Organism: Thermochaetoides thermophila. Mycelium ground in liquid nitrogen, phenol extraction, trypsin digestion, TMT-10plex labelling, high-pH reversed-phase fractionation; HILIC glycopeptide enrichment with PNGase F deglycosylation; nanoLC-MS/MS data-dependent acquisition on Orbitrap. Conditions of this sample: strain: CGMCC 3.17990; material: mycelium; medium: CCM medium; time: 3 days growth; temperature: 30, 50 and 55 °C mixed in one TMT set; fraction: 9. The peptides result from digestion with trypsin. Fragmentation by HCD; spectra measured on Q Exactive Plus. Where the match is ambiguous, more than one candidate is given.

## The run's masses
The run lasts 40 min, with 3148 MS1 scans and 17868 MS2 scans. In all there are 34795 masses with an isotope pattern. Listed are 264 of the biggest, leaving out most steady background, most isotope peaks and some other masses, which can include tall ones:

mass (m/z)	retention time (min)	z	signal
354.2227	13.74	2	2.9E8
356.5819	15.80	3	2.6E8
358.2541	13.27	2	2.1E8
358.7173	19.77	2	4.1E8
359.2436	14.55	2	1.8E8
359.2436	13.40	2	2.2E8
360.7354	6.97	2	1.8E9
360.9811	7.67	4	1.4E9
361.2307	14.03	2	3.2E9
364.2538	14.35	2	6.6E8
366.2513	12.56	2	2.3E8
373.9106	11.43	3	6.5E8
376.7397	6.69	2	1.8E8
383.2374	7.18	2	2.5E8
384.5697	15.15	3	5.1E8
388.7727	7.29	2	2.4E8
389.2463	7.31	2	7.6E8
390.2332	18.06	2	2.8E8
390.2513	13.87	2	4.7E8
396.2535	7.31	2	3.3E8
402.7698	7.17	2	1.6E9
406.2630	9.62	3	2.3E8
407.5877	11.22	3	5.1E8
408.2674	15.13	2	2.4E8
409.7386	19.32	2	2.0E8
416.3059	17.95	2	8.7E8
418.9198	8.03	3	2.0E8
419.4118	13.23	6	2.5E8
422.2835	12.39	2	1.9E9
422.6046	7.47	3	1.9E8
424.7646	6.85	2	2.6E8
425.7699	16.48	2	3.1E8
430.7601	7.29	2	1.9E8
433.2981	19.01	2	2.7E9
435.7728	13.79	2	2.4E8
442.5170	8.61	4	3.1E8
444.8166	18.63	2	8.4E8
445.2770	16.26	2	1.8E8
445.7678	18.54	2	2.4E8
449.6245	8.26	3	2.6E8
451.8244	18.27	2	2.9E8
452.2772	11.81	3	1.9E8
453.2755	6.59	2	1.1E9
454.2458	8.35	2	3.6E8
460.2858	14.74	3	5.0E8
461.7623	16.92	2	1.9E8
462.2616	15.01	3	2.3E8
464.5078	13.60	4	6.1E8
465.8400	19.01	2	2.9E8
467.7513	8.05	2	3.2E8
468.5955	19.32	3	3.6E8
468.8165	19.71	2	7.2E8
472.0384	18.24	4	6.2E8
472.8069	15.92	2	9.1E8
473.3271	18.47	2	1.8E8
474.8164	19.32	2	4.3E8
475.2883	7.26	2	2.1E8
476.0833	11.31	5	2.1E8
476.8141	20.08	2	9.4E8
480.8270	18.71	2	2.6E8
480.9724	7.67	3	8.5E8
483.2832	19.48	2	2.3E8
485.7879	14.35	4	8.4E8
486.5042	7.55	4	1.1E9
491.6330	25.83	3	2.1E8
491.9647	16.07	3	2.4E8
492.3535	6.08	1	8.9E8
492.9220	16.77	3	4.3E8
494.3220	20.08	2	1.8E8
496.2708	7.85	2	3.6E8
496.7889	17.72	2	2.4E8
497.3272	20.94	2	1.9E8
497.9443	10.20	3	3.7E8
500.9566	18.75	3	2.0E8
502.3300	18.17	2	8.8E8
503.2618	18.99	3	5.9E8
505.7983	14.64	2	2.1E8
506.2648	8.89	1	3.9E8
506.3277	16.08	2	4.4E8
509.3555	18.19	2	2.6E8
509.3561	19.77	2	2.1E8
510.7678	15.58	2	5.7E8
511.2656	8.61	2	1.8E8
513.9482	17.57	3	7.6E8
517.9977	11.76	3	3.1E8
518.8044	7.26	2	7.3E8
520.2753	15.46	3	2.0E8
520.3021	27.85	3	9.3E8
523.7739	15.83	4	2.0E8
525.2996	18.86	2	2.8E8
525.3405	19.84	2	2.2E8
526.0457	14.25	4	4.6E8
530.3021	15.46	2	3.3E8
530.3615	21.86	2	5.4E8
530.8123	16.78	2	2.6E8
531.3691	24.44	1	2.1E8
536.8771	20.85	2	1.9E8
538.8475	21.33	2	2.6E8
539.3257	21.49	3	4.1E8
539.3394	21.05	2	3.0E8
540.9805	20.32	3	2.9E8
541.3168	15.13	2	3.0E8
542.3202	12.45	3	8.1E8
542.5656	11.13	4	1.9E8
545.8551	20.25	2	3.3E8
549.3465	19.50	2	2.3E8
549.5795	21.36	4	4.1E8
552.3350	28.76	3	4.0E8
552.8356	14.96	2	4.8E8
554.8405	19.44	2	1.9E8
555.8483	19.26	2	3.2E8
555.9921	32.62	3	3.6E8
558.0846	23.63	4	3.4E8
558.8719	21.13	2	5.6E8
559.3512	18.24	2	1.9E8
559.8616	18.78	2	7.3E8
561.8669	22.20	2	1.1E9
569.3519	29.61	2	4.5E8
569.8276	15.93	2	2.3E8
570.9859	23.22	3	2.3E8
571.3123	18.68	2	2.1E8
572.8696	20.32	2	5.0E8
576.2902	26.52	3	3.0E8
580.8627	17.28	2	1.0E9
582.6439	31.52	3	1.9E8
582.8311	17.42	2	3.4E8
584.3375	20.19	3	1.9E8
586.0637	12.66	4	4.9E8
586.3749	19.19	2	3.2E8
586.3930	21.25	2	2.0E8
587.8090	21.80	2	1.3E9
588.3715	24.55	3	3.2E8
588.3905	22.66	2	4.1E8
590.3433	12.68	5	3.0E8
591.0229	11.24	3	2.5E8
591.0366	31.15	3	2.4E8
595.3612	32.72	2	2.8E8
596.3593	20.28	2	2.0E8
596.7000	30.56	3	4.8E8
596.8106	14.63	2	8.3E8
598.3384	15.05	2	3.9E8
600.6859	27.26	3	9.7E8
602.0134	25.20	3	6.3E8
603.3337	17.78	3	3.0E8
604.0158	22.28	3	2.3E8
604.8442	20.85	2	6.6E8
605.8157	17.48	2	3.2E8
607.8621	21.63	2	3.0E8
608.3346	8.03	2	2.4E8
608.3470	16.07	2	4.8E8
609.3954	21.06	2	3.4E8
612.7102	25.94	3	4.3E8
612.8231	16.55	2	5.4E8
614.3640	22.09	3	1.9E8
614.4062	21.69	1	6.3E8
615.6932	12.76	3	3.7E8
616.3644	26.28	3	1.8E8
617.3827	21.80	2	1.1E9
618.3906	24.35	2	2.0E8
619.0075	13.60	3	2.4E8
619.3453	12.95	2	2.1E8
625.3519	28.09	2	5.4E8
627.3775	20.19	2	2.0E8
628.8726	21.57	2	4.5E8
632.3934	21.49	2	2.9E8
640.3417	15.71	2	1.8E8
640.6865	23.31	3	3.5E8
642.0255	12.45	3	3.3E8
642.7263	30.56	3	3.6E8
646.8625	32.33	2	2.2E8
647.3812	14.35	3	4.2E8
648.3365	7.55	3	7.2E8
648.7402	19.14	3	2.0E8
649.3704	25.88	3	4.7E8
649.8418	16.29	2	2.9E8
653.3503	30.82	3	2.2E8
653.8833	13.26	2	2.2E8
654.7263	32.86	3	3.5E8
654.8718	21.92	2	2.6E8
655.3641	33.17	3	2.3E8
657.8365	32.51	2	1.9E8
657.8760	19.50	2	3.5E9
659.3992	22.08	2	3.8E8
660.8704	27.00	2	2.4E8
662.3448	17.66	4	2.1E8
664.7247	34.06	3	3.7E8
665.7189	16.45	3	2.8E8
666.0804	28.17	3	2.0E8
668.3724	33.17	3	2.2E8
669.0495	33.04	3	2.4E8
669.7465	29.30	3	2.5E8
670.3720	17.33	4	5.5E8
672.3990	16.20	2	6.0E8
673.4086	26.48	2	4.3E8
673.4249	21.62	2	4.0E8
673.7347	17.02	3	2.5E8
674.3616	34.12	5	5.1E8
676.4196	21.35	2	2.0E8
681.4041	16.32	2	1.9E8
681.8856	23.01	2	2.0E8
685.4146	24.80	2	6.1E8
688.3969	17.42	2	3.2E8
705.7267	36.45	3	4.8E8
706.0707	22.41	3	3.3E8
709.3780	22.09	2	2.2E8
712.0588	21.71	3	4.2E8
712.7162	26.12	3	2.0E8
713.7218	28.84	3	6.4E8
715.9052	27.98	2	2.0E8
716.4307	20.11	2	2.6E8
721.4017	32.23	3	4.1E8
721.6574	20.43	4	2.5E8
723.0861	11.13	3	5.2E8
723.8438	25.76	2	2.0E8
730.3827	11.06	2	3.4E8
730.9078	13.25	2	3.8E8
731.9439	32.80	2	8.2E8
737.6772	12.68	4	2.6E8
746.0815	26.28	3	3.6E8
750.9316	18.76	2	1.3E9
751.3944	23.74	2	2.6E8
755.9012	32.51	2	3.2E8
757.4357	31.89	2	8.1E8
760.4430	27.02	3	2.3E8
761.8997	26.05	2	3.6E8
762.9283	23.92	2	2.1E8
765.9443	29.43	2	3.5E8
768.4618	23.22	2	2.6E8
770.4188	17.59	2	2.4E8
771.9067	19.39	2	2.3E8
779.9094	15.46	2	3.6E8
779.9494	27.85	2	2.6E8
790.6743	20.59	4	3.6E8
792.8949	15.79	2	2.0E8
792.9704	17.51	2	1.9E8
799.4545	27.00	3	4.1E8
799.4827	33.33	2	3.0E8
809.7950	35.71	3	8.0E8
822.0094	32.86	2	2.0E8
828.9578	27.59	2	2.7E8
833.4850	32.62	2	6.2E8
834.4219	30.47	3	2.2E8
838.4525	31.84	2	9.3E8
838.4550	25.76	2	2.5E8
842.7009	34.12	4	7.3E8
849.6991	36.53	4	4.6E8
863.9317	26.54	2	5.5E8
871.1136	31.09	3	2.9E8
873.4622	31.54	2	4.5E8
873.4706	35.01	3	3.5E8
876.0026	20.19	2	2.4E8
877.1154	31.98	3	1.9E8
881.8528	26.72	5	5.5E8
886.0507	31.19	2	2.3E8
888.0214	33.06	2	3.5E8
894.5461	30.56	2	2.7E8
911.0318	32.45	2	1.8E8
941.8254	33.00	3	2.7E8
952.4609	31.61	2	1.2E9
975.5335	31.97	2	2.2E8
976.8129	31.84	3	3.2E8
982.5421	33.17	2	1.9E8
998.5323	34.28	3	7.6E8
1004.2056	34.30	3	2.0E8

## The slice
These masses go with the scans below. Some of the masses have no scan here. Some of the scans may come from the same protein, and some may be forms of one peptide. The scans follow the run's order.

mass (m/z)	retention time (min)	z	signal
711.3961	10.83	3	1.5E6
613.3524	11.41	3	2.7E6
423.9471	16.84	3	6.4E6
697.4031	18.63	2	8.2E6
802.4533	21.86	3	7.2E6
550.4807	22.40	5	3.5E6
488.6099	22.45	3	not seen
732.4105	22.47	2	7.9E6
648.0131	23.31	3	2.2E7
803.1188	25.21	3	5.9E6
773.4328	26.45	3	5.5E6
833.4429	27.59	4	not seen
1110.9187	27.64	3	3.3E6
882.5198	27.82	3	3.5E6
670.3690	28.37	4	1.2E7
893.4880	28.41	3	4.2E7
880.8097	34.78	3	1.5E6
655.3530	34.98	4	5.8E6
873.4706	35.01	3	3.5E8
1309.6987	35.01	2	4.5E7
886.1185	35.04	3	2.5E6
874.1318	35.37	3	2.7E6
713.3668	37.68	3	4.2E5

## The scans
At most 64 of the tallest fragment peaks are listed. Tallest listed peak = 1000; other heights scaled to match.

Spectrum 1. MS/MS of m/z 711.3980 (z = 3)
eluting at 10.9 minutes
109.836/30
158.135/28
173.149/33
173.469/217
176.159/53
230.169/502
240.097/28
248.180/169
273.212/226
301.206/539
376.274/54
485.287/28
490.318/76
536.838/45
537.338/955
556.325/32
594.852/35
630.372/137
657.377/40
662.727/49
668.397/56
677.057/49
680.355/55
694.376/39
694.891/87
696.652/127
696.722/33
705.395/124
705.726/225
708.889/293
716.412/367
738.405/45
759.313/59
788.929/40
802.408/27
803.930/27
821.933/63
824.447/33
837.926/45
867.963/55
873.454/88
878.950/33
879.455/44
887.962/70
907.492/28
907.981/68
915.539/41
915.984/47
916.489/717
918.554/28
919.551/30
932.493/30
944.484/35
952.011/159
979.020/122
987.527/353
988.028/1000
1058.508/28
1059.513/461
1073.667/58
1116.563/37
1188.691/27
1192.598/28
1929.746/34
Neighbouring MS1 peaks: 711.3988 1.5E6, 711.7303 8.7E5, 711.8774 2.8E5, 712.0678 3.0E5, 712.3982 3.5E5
Best match: (+229.16)-APSATSEADK(+229.16)PENK(+229.16)
Reliability: 99%
Source protein: HTH myb-type domain-containing protein (CTHT_0006580, G0RYG2, Chaetomium thermophilum)
Assignments:
230.169  intact tag
273.212  a1
301.206  b1
376.274  y1
485.287  b3
490.318  y2
537.338  y5(2+)
556.325  b4
594.852  y6(2+)
630.372  y7(2+)
657.377  b5
694.891  y8(2+)
705.395  prec-18(3+)
705.726  prec-17(3+)
708.889  b10(2+)
716.412  y4
738.405  y9(2+)
788.929  y10(2+)
821.933  b12(2+)
824.447  y11(2+)
867.963  y12(2+)
873.454  b7
878.950  b13(2+)
879.455  b13(2+) 13C
907.492  y13-18(2+)
907.981  y13-17(2+)
916.489  y13(2+)
944.484  b8
1059.513  b9
1073.667  y5
1188.691  y6

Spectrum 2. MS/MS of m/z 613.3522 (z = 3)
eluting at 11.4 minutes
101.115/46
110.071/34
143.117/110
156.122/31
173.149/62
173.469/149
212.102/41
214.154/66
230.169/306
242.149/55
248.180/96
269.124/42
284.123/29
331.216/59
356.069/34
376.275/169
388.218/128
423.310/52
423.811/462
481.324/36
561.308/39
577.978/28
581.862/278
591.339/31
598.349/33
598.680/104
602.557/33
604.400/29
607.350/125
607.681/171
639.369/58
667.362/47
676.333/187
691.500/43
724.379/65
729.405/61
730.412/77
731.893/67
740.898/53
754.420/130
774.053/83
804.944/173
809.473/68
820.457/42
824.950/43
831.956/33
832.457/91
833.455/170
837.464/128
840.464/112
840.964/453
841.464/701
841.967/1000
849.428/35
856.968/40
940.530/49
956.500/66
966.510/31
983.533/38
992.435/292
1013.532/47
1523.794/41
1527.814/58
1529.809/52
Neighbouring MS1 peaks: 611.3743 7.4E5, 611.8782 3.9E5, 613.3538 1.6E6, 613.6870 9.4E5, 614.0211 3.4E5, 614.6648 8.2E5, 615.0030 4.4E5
Best match: (+229.16)-TTEDNSDLK(+229.16)K(+229.16)
Reliability: 99%
Source protein: AAA+ ATPase domain-containing protein (CTHT_0004010, G0RZS4, Chaetomium thermophilum)
Assignments:
230.169  intact tag
331.216  b1
376.275  y1
423.811  y3(2+)
481.324  y4(2+)
561.308  b3
581.862  y6(2+)
607.350  prec-18(3+)
607.681  prec-17(3+)
639.369  y7(2+)
676.333  b4
731.893  b9(2+)
754.420  y9(2+)
992.435  b7

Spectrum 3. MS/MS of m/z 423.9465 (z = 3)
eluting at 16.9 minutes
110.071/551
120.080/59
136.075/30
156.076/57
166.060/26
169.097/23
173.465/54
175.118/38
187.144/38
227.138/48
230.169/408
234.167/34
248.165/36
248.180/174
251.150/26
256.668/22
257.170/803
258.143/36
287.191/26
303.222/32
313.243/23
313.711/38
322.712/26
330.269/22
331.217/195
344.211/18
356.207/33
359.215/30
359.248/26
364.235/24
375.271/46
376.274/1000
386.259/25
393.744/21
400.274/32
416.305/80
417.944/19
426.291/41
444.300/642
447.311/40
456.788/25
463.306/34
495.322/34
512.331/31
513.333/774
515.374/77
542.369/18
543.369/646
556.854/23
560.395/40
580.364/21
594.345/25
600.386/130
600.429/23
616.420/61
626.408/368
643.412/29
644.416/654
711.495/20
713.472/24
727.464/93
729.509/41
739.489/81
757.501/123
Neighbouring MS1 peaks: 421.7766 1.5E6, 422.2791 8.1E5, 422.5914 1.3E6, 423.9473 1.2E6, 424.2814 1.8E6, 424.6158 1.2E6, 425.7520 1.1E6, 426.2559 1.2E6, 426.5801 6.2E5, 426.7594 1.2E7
Best match: (+229.16)-TLVTLHK(+229.16)
Reliability: 99%
Source protein: Uncharacterized protein (CTHT_0043190, G0SAR2, Chaetomium thermophilum)
Assignments:
110.071  imm(H)
230.169  intact tag
251.150  int LH
257.170  y2(2+)
303.222  a1
313.711  y3(2+)
331.217  b1
359.248  y1-17
364.235  y4(2+)
376.274  y1
416.305  a2
417.944  prec-18(3+)
426.291  b2-18
444.300  b2
495.322  y2-18
513.333  y2
515.374  a3
543.369  b3
616.420  a4
644.416  b4
727.464  y4
729.509  a5
739.489  b5-18
757.501  b5

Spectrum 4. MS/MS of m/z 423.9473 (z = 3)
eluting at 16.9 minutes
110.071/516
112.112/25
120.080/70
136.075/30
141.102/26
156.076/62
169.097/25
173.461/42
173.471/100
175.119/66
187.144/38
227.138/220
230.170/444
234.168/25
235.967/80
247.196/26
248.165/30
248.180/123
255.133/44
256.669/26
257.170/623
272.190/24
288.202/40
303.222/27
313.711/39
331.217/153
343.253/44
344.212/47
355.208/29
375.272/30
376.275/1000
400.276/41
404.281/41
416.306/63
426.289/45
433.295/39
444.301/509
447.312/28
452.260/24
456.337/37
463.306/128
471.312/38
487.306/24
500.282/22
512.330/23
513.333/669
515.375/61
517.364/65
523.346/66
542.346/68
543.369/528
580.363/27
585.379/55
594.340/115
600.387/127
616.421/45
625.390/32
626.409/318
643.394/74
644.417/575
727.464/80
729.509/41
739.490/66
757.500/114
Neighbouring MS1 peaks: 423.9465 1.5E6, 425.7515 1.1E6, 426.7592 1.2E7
The same precursor as scan 3 and at about the same time. Recurring here: that scan's b3, b4, b5, y1, y2, y2(2+), y3(2+) and y4.
Best match: (+229.16)-TLVTLHK(+229.16)
Reliability: 99%
Source protein: Uncharacterized protein (CTHT_0043190, G0SAR2, Chaetomium thermophilum)
Assignments:
110.071  imm(H)
230.170  intact tag
257.170  y2(2+)
303.222  a1
313.711  y3(2+)
331.217  b1
376.275  y1
416.306  a2
426.289  b2-18
444.301  b2
513.333  y2
515.375  a3
543.369  b3
616.421  a4
644.417  b4
727.464  y4
729.509  a5
739.490  b5-18
757.500  b5

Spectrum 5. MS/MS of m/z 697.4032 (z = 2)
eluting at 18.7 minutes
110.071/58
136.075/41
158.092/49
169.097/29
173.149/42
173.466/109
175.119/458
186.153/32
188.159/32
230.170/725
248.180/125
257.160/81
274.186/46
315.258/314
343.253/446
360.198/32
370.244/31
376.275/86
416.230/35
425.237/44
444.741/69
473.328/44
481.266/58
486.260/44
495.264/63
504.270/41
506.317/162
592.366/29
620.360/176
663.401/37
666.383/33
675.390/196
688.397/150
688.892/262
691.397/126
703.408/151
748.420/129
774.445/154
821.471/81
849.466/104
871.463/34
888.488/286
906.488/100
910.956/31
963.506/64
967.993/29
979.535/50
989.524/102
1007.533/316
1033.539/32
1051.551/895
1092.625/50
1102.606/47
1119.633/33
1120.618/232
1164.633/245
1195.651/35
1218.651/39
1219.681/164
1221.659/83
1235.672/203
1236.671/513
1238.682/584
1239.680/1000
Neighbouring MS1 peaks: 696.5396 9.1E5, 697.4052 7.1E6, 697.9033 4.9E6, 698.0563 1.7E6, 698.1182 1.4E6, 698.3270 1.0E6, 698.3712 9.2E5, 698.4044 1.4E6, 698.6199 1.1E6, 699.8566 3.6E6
Best match: (+229.16)-IYNAGTGTLVR
Reliability: 99%
Source protein: Chromatin assembly factor 1-like protein (CTHT_0059200, G0SD74, Chaetomium thermophilum)
Assignments:
136.075  imm(Y)
158.092  y1-17
175.119  y1
230.170  intact tag
257.160  y2-17
274.186  y2
315.258  a1
343.253  b1
370.244  y3-17
506.317  b2
592.366  a3
620.360  b3
663.401  a4
688.397  prec-18(2+)
688.892  prec-17(2+)
691.397  b4
703.408  y7
748.420  b5
774.445  y8
821.471  a6
849.466  b6
871.463  y9-17
888.488  y9
906.488  b7
979.535  a8
989.524  b8-18
1007.533  b8
1033.539  y10-18
1051.551  y10
1092.625  a9
1102.606  b9-18
1120.618  b9
1219.681  b10

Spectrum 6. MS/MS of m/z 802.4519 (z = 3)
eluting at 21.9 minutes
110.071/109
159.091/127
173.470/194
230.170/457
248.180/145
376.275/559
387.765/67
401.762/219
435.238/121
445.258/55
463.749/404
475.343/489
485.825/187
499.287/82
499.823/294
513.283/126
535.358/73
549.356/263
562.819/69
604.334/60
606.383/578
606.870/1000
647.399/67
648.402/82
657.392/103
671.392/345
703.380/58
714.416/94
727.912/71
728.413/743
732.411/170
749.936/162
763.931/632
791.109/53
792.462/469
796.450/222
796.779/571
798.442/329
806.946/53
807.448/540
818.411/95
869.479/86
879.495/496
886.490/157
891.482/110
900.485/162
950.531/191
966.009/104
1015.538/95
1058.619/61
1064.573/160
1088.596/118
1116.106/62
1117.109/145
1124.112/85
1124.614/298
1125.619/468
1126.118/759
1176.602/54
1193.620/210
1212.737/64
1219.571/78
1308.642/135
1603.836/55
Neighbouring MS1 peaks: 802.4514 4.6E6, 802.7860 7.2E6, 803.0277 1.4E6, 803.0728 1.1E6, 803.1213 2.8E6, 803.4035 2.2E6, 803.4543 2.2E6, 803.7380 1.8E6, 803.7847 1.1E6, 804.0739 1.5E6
Best match: (+229.16)-SQK(+229.16)PVVDENASWMVK(+229.16)
Reliability: 99%
Source protein: Putative calcium ion binding protein (CTHT_0001950, G0RZ74, Chaetomium thermophilum)
Assignments:
159.091  imm(W)
230.170  intact tag
376.275  y1
401.762  b3(2+)
445.258  b2
475.343  y2
499.823  b5(2+)
549.356  b6(2+)
606.383  y3
606.870  b7(2+)
671.392  b8(2+)
728.413  b9(2+)
763.931  b10(2+)
792.462  y4
796.450  prec-18(3+)
796.779  prec-17(3+)
798.442  b11-18(2+)
807.448  b11(2+)
879.495  y5
891.482  b12-18(2+)
900.485  b12(2+)
950.531  y6
966.009  b13(2+)
1015.538  b14(2+)
1064.573  y7
1193.620  y8
1212.737  b7
1308.642  y9
1603.836  y12

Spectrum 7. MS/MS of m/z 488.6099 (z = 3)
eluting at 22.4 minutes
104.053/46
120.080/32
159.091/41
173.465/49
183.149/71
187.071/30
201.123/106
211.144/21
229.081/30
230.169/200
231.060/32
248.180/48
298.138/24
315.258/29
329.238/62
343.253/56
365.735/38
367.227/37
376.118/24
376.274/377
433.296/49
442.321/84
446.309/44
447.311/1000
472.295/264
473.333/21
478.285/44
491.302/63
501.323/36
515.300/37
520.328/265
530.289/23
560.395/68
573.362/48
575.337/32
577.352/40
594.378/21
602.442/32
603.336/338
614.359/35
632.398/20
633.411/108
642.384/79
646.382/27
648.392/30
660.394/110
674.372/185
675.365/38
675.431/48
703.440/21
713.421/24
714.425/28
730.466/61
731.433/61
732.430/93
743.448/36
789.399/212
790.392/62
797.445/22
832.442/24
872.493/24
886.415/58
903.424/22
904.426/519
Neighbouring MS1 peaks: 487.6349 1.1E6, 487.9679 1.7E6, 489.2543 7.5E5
Best match: (+229.16)-IEMADN(+0.98)LAK(+229.16)
Reliability: 99%
Source protein: Mitochondrial outer membrane protein porin (CTHT_0063120, G0SEB1, Chaetomium thermophilum)
Assignments:
104.053  imm(M)
187.071  int AD
230.169  intact tag
231.060  int DN(+0.98)
315.258  a1
343.253  b1
376.274  y1
447.311  y2
472.295  b2
560.395  y3
575.337  a3
603.336  b3
646.382  a4
674.372  b4
789.399  b5
886.415  b6-18
904.426  b6

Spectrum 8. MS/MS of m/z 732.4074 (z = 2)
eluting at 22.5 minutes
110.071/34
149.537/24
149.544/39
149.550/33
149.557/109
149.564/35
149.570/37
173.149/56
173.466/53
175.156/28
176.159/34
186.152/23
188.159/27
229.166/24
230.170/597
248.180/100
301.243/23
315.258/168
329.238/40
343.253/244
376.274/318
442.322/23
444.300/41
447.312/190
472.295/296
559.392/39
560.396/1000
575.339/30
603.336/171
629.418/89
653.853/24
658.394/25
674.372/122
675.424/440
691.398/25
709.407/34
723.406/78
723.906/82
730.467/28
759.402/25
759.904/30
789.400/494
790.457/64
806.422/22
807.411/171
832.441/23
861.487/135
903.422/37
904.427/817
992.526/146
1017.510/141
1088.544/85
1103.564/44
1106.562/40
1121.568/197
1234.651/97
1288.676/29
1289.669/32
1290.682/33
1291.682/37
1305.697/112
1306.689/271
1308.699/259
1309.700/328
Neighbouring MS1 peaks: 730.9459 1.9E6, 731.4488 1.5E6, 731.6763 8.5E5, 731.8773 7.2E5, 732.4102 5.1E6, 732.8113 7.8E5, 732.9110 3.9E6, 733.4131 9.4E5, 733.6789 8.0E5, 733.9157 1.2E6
The same neutral mass as scan 7, in a different charge state and at about the same time. Recurring here: that scan's b2, b3, b4, b5, b6, y1, y2 and y3.
Best match: (+229.16)-IEMADN(+0.98)LAK(+229.16)
Reliability: 99%
Source protein: Mitochondrial outer membrane protein porin (CTHT_0063120, G0SEB1, Chaetomium thermophilum)
Assignments:
230.170  intact tag
315.258  a1
343.253  b1
376.274  y1
444.300  a2
447.312  y2
472.295  b2
560.396  y3
575.339  a3
603.336  b3
658.394  y4-17
674.372  b4
675.424  y4
723.406  prec-18(2+)
723.906  prec-18(2+) 13C
789.400  b5
861.487  y6
904.427  b6
992.526  y7
1017.510  b7
1088.544  b8
1103.564  y8-18
1121.568  y8

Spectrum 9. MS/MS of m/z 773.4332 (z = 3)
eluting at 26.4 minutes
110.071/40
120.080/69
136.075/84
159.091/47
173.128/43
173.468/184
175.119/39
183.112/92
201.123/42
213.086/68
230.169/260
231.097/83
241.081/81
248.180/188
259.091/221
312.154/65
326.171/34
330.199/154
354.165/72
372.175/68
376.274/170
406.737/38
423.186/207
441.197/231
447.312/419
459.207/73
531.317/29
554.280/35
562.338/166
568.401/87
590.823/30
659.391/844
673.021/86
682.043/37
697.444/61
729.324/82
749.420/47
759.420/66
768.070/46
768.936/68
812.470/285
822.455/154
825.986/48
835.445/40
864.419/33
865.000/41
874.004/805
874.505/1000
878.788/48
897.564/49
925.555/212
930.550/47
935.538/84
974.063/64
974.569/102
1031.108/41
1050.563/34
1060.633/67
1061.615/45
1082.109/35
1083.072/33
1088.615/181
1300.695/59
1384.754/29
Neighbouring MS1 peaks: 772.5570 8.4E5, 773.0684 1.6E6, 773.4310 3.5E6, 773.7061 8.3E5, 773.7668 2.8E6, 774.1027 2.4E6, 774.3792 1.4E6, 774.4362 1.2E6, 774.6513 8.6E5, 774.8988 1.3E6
Best match: EELSIPLK(+229.16)EDLYPDAK(+229.16)
Reliability: 99%
Source protein: Cytochrome c oxidase subunit 6, mitochondrial (CTHT_0028390, G0S7J7, Chaetomium thermophilum)
Assignments:
136.075  imm(Y)
173.128  int LS-28
183.112  int LS-18
201.123  int LS
213.086  int PD
230.169  intact tag
231.097  a2
241.081  b2-18
259.091  b2
330.199  y4(2+)
354.165  b3-18
372.175  b3
376.274  y1
441.197  b4-18
447.312  y2
459.207  b4
554.280  b5-18
562.338  y3
568.401  int PLK(+229.16)
659.391  y4
697.444  int PLK(+229.16)E
768.936  y9(2+)
812.470  int PLK(+229.16)ED
822.455  y5
865.000  y11-18(2+)
874.004  y11(2+)
874.505  y11(2+) 13C
925.555  int PLK(+229.16)EDL
930.550  y12(2+)
935.538  y6
974.063  y13(2+)
974.569  y13(2+) 13C
1050.563  y7

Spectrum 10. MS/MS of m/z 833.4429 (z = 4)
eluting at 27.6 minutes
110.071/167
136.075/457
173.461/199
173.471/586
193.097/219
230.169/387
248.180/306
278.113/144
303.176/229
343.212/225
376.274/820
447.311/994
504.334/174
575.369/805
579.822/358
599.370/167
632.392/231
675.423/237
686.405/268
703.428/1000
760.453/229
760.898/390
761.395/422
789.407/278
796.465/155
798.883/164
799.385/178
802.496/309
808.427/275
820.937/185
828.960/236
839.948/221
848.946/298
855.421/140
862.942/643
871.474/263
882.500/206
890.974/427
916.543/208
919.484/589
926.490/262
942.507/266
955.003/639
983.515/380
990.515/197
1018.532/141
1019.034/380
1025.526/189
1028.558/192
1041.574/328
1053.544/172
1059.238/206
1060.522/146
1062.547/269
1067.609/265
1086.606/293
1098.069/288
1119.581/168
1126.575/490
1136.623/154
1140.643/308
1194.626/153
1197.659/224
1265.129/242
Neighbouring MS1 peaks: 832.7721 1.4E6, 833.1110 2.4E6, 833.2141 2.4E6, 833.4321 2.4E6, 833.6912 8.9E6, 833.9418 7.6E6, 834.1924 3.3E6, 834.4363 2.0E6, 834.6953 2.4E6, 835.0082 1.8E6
Best match: (+229.16)-GPTASLDAVVGH(+57.02)EGFLAGASAGYNVQQAK(+229.16)
Reliability: 60%
Runners-up: (+229.16)-GPTASLDAVVGHE(+57.02)GFLAGASAGYNVQQAK(+229.16), probability 10%
The peaks do not settle the modification site.
Source protein: Mitochondrial outer membrane protein porin (CTHT_0063120, G0SEB1, Chaetomium thermophilum), if the peptide is right
Assignments for the leading candidate:
110.071  imm(H)
136.075  imm(Y)
230.169  intact tag
278.113  int YN
376.274  y1
447.311  y2
575.369  y3
686.405  y4-17
703.428  y4
760.898  b13(2+)
761.395  b13(2+) 13C
789.407  b14(2+)
802.496  y5
862.942  b15(2+)
871.474  b7
916.543  y6
919.484  b16(2+)
942.507  b8
955.003  b17(2+)
983.515  b18(2+)
1019.034  b19(2+)
1041.574  b9
1053.544  b20-18(2+)
1062.547  b20(2+)
1098.069  b21(2+)
1126.575  b22(2+)
1136.623  y8
1140.643  b10
1197.659  b11
1265.129  b24(2+)

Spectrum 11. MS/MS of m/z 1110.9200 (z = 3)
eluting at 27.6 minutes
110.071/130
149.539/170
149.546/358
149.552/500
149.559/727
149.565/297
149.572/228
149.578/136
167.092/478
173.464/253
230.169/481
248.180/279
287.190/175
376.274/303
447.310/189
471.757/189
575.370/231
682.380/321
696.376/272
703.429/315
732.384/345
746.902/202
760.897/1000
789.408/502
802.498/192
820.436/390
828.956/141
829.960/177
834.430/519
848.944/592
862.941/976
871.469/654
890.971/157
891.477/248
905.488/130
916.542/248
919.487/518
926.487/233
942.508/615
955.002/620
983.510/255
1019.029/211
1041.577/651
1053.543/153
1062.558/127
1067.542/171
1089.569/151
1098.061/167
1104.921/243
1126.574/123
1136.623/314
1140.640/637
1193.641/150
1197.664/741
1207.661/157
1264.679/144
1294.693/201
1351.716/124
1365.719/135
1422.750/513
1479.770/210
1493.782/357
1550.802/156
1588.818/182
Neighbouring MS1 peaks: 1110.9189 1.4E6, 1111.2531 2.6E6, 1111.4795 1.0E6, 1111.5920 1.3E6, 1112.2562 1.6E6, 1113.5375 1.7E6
Best match: (+229.16)-GPTASLDAVVGH(+57.02)EGFLAGASAGYNVQQAK(+229.16)
Reliability: 75%
Source protein: Mitochondrial outer membrane protein porin (CTHT_0063120, G0SEB1, Chaetomium thermophilum), if the peptide is right
Assignments:
110.071  imm(H)
230.169  intact tag
287.190  b1
376.274  y1
447.310  y2
575.370  y3
696.376  b12(2+)
703.429  y4
760.897  b13(2+)
789.408  b14(2+)
802.498  y5
862.941  b15(2+)
871.469  b7
916.542  y6
919.487  b16(2+)
942.508  b8
955.002  b17(2+)
983.510  b18(2+)
1019.029  b19(2+)
1041.577  b9
1053.543  b20-18(2+)
1062.558  b20(2+)
1067.542  y18(2+)
1098.061  b21(2+)
1104.921  prec-18(3+)
1126.574  b22(2+)
1136.623  y8
1140.640  b10
1197.664  b11
1207.661  y9
1294.693  y10
1365.719  y11
1422.750  y12
1493.782  y13

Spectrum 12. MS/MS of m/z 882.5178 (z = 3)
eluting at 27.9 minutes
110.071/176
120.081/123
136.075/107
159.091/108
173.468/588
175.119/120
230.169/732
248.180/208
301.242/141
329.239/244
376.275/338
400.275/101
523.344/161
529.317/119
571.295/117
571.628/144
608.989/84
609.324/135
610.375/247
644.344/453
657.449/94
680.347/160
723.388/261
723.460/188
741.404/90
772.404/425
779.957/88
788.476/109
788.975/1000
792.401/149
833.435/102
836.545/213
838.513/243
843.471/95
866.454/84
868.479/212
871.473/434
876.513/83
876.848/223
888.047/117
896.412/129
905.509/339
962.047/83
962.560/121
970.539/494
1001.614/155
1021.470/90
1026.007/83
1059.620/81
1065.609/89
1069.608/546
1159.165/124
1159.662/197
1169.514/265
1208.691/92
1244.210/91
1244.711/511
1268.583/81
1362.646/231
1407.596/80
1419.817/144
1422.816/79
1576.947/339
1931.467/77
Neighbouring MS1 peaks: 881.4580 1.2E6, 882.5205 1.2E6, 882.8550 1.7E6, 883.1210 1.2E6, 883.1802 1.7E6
Best match: (+229.16)-VAEDQVVVPGK(+229.16)NDILSFK(+229.16)
Reliability: 99%
Source protein: Putative GTP-binding protein (CTHT_0052700, G0SDR3, Chaetomium thermophilum)
Assignments:
120.081  imm(F)
230.169  intact tag
301.242  a1
329.239  b1
376.275  y1
400.275  b2
523.344  y2
529.317  b3
610.375  y3
644.344  b4
723.460  y4
741.404  int PGK(+229.16)ND
772.404  b5
788.975  y10(2+)
836.545  y5
838.513  y11(2+)
843.471  a6
871.473  b6
876.513  prec-18(3+)
876.848  prec-17(3+)
888.047  y12(2+)
905.509  b13(2+)
962.047  b14(2+)
970.539  b7
1001.614  y14(2+)
1065.609  y7
1069.608  b8
1159.165  y17(2+)
1159.662  y17(2+) 13C
1576.947  y10

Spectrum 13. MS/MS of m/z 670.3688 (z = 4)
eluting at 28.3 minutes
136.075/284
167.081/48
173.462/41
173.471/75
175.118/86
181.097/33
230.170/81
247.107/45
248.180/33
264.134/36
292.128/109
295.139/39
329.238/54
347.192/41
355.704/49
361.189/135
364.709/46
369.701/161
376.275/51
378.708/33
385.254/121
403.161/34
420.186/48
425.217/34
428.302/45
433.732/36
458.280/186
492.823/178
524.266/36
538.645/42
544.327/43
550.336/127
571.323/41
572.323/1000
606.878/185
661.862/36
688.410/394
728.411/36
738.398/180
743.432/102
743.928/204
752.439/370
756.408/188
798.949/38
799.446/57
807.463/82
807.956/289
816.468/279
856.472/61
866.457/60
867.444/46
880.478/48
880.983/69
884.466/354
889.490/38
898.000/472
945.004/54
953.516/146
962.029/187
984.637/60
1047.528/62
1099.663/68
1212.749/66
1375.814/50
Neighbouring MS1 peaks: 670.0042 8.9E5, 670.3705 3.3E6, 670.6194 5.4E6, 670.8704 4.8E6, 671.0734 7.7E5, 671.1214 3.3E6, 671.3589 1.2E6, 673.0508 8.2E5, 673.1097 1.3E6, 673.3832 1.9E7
Best match: (+229.16)-VENPSQYQQYLDELK(+229.16)PLR
Reliability: 99%
Source protein: Cytochrome c oxidase subunit 6, mitochondrial (CTHT_0028390, G0S7J7, Chaetomium thermophilum)
Assignments:
136.075  imm(Y)
175.118  y1
230.170  intact tag
264.134  int QY-28
292.128  int QY
329.238  b1
385.254  y3
420.186  int QYQ
428.302  y5(2+)
458.280  b2
492.823  y6(2+)
544.327  a3
550.336  y7(2+)
572.323  b3
606.878  y8(2+)
688.410  y9(2+)
728.411  a5
738.398  b5-18
743.432  y10-18(2+)
743.928  y10-17(2+)
752.439  y10(2+)
756.408  b5
807.463  y11-18(2+)
807.956  y11-17(2+)
816.468  y11(2+)
856.472  a6
866.457  b6-18
867.444  b6-17
884.466  b6
889.490  y12-17(2+)
898.000  y12(2+)
953.516  y13-17(2+)
962.029  y13(2+)
984.637  y6
1047.528  b7
1099.663  y7
1212.749  y8
1375.814  y9

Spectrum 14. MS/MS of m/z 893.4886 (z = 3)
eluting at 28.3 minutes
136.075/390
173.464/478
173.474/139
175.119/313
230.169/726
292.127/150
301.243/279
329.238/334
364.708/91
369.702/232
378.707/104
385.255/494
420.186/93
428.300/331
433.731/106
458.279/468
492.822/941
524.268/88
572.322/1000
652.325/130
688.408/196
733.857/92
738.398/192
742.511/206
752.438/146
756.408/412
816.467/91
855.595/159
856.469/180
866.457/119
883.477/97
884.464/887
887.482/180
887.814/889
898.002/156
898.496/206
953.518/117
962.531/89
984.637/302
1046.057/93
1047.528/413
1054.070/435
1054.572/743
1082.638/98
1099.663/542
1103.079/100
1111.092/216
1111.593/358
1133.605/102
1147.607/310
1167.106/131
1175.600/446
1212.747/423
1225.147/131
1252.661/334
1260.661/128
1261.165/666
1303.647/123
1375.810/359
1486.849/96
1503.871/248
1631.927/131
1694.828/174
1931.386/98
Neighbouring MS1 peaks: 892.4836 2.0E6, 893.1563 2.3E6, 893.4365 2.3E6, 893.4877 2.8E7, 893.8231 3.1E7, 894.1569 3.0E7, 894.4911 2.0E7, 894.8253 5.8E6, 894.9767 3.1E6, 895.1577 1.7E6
Same neutral mass as scan 13, at another charge and at about the same time. Recurring here: scan 13's y6(2+), y7, y8, y9, y9(2+), y10(2+), y11(2+) and y12(2+).
Best match: (+229.16)-VENPSQYQQYLDELK(+229.16)PLR
Reliability: 99%
Source protein: Cytochrome c oxidase subunit 6, mitochondrial (CTHT_0028390, G0S7J7, Chaetomium thermophilum)
Assignments:
136.075  imm(Y)
175.119  y1
230.169  intact tag
292.127  int QY
301.243  a1
329.238  b1
385.255  y3
420.186  int QYQ
428.300  y5(2+)
458.279  b2
492.822  y6(2+)
572.322  b3
688.408  y9(2+)
738.398  b5-18
742.511  y4
752.438  y10(2+)
756.408  b5
816.467  y11(2+)
855.595  y5
856.469  a6
866.457  b6-18
884.464  b6
887.482  prec-18(3+)
887.814  prec-17(3+)
898.002  y12(2+)
898.496  y12(2+) 13C
953.518  y13-17(2+)
984.637  y6
1047.528  b7
1054.070  y15(2+)
1054.572  y15(2+) 13C
1082.638  y7-17
1099.663  y7
1111.092  y16(2+)
1111.593  y16(2+) 13C
1147.607  b15(2+)
1167.106  y17-17(2+)
1212.747  y8
1252.661  b17(2+)
1303.647  b9
1375.810  y9
1486.849  y10-17
1503.871  y10
1631.927  y11
1694.828  b12

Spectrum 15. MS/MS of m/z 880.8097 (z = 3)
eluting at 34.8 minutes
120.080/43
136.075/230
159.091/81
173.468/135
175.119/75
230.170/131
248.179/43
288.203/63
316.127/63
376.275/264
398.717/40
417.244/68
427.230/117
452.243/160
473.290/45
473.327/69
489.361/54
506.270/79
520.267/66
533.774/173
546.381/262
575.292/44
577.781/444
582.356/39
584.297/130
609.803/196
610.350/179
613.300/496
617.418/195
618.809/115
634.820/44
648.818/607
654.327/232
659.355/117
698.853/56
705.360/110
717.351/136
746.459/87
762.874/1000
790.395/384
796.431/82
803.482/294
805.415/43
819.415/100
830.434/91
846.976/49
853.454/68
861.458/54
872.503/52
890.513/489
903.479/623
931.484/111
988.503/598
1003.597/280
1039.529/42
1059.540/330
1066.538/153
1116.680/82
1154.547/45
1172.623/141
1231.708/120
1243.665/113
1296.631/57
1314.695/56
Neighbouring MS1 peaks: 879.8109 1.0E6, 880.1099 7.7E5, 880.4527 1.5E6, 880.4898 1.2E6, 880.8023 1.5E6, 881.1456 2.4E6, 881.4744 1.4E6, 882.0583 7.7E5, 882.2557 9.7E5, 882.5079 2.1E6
Best match: (+229.16)-AATHWGWDAAIDILSGEAGLK(+229.16)
Reliability: 99%
Source protein: Putative 4-amino-4-deoxychorismate protein (CTHT_0062870, G0SE87, Chaetomium thermophilum)
Assignments:
159.091  imm(W)
230.170  intact tag
376.275  y1
398.717  b5(2+)
427.230  b6(2+)
473.290  b3
489.361  y2
520.267  b7(2+)
546.381  y3
577.781  b8(2+)
582.356  a4
610.350  b4
613.300  b9(2+)
617.418  y4
648.818  b10(2+)
705.360  b11(2+)
746.459  y5
762.874  b12(2+)
796.431  b5
803.482  y6
819.415  b13(2+)
853.454  b6
872.503  y7-18
890.513  y7
1003.597  y8
1039.529  b7
1116.680  y9
1154.547  b8
1231.708  y10
1296.631  b10
Likely also present: (+229.16)-VTDNMIYTSAAALAGTLNADEIR (3+, m/z 880.45): y1 175.119, y2 288.203, y3 417.244, b4 659.355, y6 717.351, b5 790.395, y7 830.434, b6 903.479, y8 931.484, y9 988.503, y10 1059.540, b7 1066.538, y11 1172.623, y12 1243.665, y13 1314.695

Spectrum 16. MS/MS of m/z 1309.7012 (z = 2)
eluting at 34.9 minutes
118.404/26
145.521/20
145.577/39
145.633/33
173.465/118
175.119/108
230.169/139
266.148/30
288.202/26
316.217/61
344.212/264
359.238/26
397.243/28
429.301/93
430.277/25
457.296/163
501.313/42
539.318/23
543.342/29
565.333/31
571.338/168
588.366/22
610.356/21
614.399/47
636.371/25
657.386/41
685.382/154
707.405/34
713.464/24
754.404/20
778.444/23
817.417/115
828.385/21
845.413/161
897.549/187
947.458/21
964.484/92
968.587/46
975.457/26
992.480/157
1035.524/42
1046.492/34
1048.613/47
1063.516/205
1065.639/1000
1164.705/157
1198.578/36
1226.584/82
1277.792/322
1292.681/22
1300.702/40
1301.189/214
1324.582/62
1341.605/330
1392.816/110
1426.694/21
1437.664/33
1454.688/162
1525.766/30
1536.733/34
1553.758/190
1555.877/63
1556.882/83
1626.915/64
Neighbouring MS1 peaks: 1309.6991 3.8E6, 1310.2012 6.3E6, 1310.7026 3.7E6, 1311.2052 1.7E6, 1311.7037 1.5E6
Best match: (+229.16)-NLNNC(+57.02)FAYDLVPAPSVLAAALR
Reliability: 99%
Source protein: Cytochrome c oxidase subunit 6, mitochondrial (CTHT_0028390, G0S7J7, Chaetomium thermophilum)
Assignments:
175.119  y1
230.169  intact tag
266.148  int PAP
288.202  y2
316.217  a1
344.212  b1
359.238  y3
397.243  int PSVL
429.301  a2
430.277  y4
457.296  b2
501.313  y5
539.318  int PSVLAA
543.342  a3
565.333  int PAPSVL
571.338  b3
614.399  y6
657.386  a4
685.382  b4
713.464  y7
778.444  y15(2+)
817.417  a5
828.385  b5-17
845.413  b5
897.549  y9
964.484  a6
968.587  y10
975.457  b6-17
992.480  b6
1035.524  a7
1046.492  b7-17
1048.613  y11-17
1063.516  b7
1065.639  y11
1164.705  y12
1198.578  a8
1226.584  b8
1277.792  y13
1300.702  prec-18(2+)
1301.189  prec-17(2+)
1324.582  b9-17
1341.605  b9
1392.816  y14
1426.694  a10
1437.664  b10-17
1454.688  b10
1525.766  a11
1536.733  b11-17
1553.758  b11
1555.877  y15
1556.882  y15 13C
1626.915  y16

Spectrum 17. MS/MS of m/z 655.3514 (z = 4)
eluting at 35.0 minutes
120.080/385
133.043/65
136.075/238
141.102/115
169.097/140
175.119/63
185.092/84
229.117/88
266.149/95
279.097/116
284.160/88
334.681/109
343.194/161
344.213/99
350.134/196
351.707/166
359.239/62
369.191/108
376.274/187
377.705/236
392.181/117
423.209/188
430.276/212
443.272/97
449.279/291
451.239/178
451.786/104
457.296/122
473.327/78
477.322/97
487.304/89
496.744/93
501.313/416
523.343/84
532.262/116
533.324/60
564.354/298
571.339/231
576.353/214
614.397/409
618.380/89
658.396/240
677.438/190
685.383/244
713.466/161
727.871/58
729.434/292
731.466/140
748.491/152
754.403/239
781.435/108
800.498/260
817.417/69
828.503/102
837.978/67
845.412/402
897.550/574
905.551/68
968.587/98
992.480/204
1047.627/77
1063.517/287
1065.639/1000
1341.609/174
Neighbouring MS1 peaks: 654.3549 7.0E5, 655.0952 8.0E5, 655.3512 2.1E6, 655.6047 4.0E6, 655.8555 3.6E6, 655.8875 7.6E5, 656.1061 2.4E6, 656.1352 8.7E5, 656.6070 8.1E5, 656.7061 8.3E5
The same neutral mass as scan 16, in a different charge state and at about the same time. Shared peaks include scan 16's y3, y4, y5, y6, y7, y9, y10 and y11.
Best match: (+229.16)-NLNNC(+57.02)FAYDLVPAPSVLAAALR
Reliability: 99%
Source protein: Cytochrome c oxidase subunit 6, mitochondrial (CTHT_0028390, G0S7J7, Chaetomium thermophilum)
Assignments:
120.080  imm(F)
133.043  imm(C(cam))
136.075  imm(Y)
141.102  int PA-28
169.097  int PA
175.119  y1
185.092  int PS
229.117  int DL
266.149  int PAP
279.097  int YD
284.160  int PSV
344.213  b1
350.134  int AYD
359.239  y3
392.181  int YDL
430.276  y4
449.279  y9(2+)
457.296  b2
501.313  y5
533.324  y11(2+)
571.339  b3
614.397  y6
685.383  b4
713.466  y7
800.498  y8
817.417  a5
845.412  b5
897.550  y9
968.587  y10
992.480  b6
1047.627  y11-18
1063.517  b7
1065.639  y11
1341.609  b9

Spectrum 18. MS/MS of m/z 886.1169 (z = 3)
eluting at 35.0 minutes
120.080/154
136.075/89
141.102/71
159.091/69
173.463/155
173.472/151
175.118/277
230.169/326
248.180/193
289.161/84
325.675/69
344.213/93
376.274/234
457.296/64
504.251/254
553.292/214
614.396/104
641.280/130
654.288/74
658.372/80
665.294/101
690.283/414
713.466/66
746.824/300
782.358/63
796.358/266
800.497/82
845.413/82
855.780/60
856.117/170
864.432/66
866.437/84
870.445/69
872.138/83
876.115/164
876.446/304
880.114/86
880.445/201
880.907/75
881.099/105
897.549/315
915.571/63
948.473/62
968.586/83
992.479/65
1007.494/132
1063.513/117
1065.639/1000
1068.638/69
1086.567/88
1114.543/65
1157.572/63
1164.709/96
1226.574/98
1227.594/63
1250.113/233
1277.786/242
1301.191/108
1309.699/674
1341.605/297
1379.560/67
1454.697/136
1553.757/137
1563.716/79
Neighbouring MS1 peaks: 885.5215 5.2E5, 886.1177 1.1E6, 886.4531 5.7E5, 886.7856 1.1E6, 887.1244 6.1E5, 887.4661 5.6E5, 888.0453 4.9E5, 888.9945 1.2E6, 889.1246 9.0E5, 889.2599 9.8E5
Compared with scan 16, this peptide measures about 37.94 Da heavier. The peaks in common include scan 16's y1, y6, y7, y9, y10, y11, y12 and y13. Shifted by that mass: scan 16's b9 to 1379.560.
Best match: (+229.16)-NLNNC(+57.02)FAYDLVPAPSVLAAALR + a calcium ion in place of two protons (+37.947 Da) (site open)
Reliability: 90%
Source protein: Cytochrome c oxidase subunit 6, mitochondrial (CTHT_0028390, G0S7J7, Chaetomium thermophilum)
Assignments:
120.080  imm(F)
136.075  imm(Y)
175.118  y1
230.169  intact tag
344.213  b1
457.296  b2
614.396  y6
713.466  y7
800.497  y8
845.413  b5
880.114  prec-18(3+)
880.445  prec-17(3+)
897.549  y9
968.586  y10
992.479  b6
1063.513  b7
1065.639  y11
1164.709  y12
1226.574  b8
1277.786  y13
1379.560  b9

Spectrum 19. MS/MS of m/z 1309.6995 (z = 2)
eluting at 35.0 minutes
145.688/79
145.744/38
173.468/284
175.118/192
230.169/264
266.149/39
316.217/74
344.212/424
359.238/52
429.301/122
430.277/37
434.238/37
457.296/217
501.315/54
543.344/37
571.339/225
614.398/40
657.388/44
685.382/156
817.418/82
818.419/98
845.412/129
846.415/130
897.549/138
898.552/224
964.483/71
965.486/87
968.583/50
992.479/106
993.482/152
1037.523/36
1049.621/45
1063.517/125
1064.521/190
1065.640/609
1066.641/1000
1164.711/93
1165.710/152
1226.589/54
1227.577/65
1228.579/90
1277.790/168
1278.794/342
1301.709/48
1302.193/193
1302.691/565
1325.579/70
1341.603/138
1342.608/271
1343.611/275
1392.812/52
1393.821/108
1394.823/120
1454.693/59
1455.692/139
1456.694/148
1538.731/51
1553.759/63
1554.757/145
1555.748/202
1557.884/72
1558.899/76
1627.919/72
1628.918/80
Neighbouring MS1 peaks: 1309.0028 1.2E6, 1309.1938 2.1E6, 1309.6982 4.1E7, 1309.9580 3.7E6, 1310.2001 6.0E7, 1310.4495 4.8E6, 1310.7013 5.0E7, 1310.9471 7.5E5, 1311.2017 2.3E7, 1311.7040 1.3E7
Same precursor as scan 16 and at about the same time. Shared peaks include scan 16's y5, y6, y9, y10, y11, y12, y13 and y14.
Best match: (+229.16)-NLNNC(+57.02)FAYDLVPAPSVLAAALR
Reliability: 99%
Source protein: Cytochrome c oxidase subunit 6, mitochondrial (CTHT_0028390, G0S7J7, Chaetomium thermophilum)
Assignments:
175.118  y1
230.169  intact tag
266.149  int PAP
316.217  a1
344.212  b1
359.238  y3
429.301  a2
430.277  y4
457.296  b2
501.315  y5
543.344  a3
571.339  b3
614.398  y6
657.388  a4
685.382  b4
817.418  a5
845.412  b5
846.415  b5 13C
897.549  y9
964.483  a6
968.583  y10
992.479  b6
1063.517  b7
1065.640  y11
1164.711  y12
1226.589  b8
1277.790  y13
1341.603  b9
1392.812  y14
1454.693  b10
1553.759  b11

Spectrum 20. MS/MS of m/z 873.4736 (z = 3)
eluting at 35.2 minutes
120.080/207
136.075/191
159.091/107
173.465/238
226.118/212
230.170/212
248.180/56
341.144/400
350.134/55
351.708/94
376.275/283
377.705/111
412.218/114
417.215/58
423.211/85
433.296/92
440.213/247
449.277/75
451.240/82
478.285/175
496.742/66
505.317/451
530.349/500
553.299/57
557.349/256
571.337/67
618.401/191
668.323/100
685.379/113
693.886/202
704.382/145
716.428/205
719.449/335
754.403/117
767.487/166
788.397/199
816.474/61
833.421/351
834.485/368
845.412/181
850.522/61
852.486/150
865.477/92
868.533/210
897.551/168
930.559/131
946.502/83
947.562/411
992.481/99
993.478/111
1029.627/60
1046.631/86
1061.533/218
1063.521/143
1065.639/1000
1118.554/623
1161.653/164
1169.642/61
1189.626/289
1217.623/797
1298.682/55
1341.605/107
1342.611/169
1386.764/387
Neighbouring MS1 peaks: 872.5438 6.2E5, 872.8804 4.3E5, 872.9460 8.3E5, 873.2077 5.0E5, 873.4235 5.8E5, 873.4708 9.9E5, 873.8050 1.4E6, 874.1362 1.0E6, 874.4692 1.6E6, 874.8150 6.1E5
Same neutral mass as scan 16, in a different charge state and at about the same time. The peaks in common include that scan's b3, b4, b5, b6, b7, b9, y9 and y11.
Best match: (+229.16)-NLNNC(+57.02)FAYDLVPAPSVLAAALR
Reliability: 90%
Source protein: Cytochrome c oxidase subunit 6, mitochondrial (CTHT_0028390, G0S7J7, Chaetomium thermophilum)
Assignments:
120.080  imm(F)
136.075  imm(Y)
230.170  intact tag
449.277  y9(2+)
571.337  b3
685.379  b4
845.412  b5
897.551  y9
992.481  b6
993.478  b6 13C
1063.521  b7
1065.639  y11
1341.605  b9
1342.611  b9 13C

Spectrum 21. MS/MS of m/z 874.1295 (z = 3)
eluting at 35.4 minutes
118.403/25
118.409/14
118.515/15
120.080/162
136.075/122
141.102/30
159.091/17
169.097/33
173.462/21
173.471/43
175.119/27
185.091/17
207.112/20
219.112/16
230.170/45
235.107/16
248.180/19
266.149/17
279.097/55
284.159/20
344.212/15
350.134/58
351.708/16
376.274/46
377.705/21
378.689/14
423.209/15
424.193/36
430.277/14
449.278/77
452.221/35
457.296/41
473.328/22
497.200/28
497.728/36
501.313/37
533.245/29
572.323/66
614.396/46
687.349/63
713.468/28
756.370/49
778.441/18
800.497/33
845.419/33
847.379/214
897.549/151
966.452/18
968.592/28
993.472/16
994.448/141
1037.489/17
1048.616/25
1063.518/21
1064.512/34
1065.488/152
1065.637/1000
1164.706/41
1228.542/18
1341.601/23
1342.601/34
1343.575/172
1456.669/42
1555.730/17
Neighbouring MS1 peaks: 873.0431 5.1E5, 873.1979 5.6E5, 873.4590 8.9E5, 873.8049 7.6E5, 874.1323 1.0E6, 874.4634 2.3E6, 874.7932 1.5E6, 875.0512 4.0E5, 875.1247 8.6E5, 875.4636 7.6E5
Best match: (+229.16)-NLN(+0.98)NC(+57.02)FAYDLVPAPSVLAAALR as its M+1 isotope
Reliability: 85%
Source protein: Cytochrome c oxidase subunit 6, mitochondrial (CTHT_0028390, G0S7J7, Chaetomium thermophilum)
Assignments:
120.080  imm(F)
136.075  imm(Y)
141.102  int PA-28
169.097  int PA
175.119  y1
185.091  int PS
207.112  int AY-28
219.112  int FA
230.170  intact tag
235.107  int AY
266.149  int PAP
279.097  int YD
284.159  int PSV
344.212  b1
350.134  int AYD
430.277  y4
449.278  y9(2+)
457.296  b2
497.200  int FAYD
501.313  y5
572.323  b3
614.396  y6
713.468  y7
778.441  y15(2+)
800.497  y8
897.549  y9
968.592  y10
993.472  b6
1048.616  y11-17
1065.637  y11
1164.706  y12
1342.601  b9

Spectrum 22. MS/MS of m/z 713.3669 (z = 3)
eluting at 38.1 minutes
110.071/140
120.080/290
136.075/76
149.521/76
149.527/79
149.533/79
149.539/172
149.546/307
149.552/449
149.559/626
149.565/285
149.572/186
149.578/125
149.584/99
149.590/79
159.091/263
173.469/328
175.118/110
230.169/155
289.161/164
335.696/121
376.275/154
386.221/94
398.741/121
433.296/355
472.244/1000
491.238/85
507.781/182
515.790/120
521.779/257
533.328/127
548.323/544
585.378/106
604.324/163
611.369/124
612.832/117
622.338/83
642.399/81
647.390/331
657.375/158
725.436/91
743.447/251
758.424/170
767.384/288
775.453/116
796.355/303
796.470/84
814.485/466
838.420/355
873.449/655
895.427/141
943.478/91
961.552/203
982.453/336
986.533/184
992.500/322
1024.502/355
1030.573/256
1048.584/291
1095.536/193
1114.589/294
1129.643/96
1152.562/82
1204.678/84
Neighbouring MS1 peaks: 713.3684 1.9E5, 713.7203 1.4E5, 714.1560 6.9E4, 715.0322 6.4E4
Best match: no confident match
Several fragments fit a peptide of similar m/z: (+229.16)-EILGTAFSVGC(+57.02)QVDGK(+229.16) (3+, m/z 713.72): y1 376.275, y2 433.296, y3 548.323, b3 585.378, b4 642.399, y4 647.390, b5 743.447, y5 775.453, b6 814.485, b7 961.552, y7 992.500, b8 1048.584, b10 1204.678

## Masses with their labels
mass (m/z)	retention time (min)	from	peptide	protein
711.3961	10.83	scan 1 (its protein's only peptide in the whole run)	(+229.16)-APSATSEADK(+229.16)PENK(+229.16)	HTH myb-type domain-containing protein (G0RYG2) (rests on one peptide)
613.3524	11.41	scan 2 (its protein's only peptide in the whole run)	(+229.16)-TTEDNSDLK(+229.16)K(+229.16)	AAA+ ATPase domain-containing protein (G0RZS4) (rests on one peptide)
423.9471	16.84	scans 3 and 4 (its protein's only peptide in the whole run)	(+229.16)-TLVTLHK(+229.16)	Uncharacterized protein (G0SAR2) (rests on one peptide)
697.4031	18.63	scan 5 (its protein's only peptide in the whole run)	(+229.16)-IYNAGTGTLVR	Chromatin assembly factor 1-like protein (G0SD74) (rests on one peptide)
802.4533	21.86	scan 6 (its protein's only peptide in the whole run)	(+229.16)-SQK(+229.16)PVVDENASWMVK(+229.16)	Putative calcium ion binding protein (G0RZ74) (rests on one peptide)
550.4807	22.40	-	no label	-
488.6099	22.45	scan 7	(+229.16)-IEMADN(+0.98)LAK(+229.16)	Mitochondrial outer membrane protein porin (G0SEB1)
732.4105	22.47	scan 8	(+229.16)-IEMADN(+0.98)LAK(+229.16)	Mitochondrial outer membrane protein porin (G0SEB1)
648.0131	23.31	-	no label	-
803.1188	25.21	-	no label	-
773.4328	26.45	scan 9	EELSIPLK(+229.16)EDLYPDAK(+229.16)	Cytochrome c oxidase subunit 6, mitochondrial (G0S7J7)
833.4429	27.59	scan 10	(+229.16)-GPTASLDAVVGH(+57.02)EGFLAGASAGYNVQQAK(+229.16) (uncertain)	Mitochondrial outer membrane protein porin (G0SEB1), if the peptide is right
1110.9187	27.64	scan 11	(+229.16)-GPTASLDAVVGH(+57.02)EGFLAGASAGYNVQQAK(+229.16) (uncertain)	Mitochondrial outer membrane protein porin (G0SEB1), if the peptide is right
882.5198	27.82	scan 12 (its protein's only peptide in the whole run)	(+229.16)-VAEDQVVVPGK(+229.16)NDILSFK(+229.16)	Putative GTP-binding protein (G0SDR3) (rests on one peptide)
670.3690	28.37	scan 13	(+229.16)-VENPSQYQQYLDELK(+229.16)PLR	Cytochrome c oxidase subunit 6, mitochondrial (G0S7J7)
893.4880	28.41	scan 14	(+229.16)-VENPSQYQQYLDELK(+229.16)PLR	Cytochrome c oxidase subunit 6, mitochondrial (G0S7J7)
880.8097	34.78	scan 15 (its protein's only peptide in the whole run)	(+229.16)-AATHWGWDAAIDILSGEAGLK(+229.16)	Putative 4-amino-4-deoxychorismate protein (G0SE87) (rests on one peptide)
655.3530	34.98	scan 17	(+229.16)-NLNNC(+57.02)FAYDLVPAPSVLAAALR	Cytochrome c oxidase subunit 6, mitochondrial (G0S7J7)
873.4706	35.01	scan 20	(+229.16)-NLNNC(+57.02)FAYDLVPAPSVLAAALR	Cytochrome c oxidase subunit 6, mitochondrial (G0S7J7)
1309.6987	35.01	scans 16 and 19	(+229.16)-NLNNC(+57.02)FAYDLVPAPSVLAAALR	Cytochrome c oxidase subunit 6, mitochondrial (G0S7J7)
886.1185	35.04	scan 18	(+229.16)-NLNNC(+57.02)FAYDLVPAPSVLAAALR, carrying a calcium ion in place of two protons (+37.947 Da) at an undetermined site	Cytochrome c oxidase subunit 6, mitochondrial (G0S7J7)
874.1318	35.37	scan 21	(+229.16)-NLN(+0.98)NC(+57.02)FAYDLVPAPSVLAAALR as its M+1 isotope	Cytochrome c oxidase subunit 6, mitochondrial (G0S7J7)
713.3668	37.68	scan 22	no label	-

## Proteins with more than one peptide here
- Scans 9, 13, 14, 16, 17, 18, 19, 20 and 21: 3 peptides of Cytochrome c oxidase subunit 6, mitochondrial (CTHT_0028390, G0S7J7, Chaetomium thermophilum). These scans cover residues 77-98 and 120-153 of its 154 residues.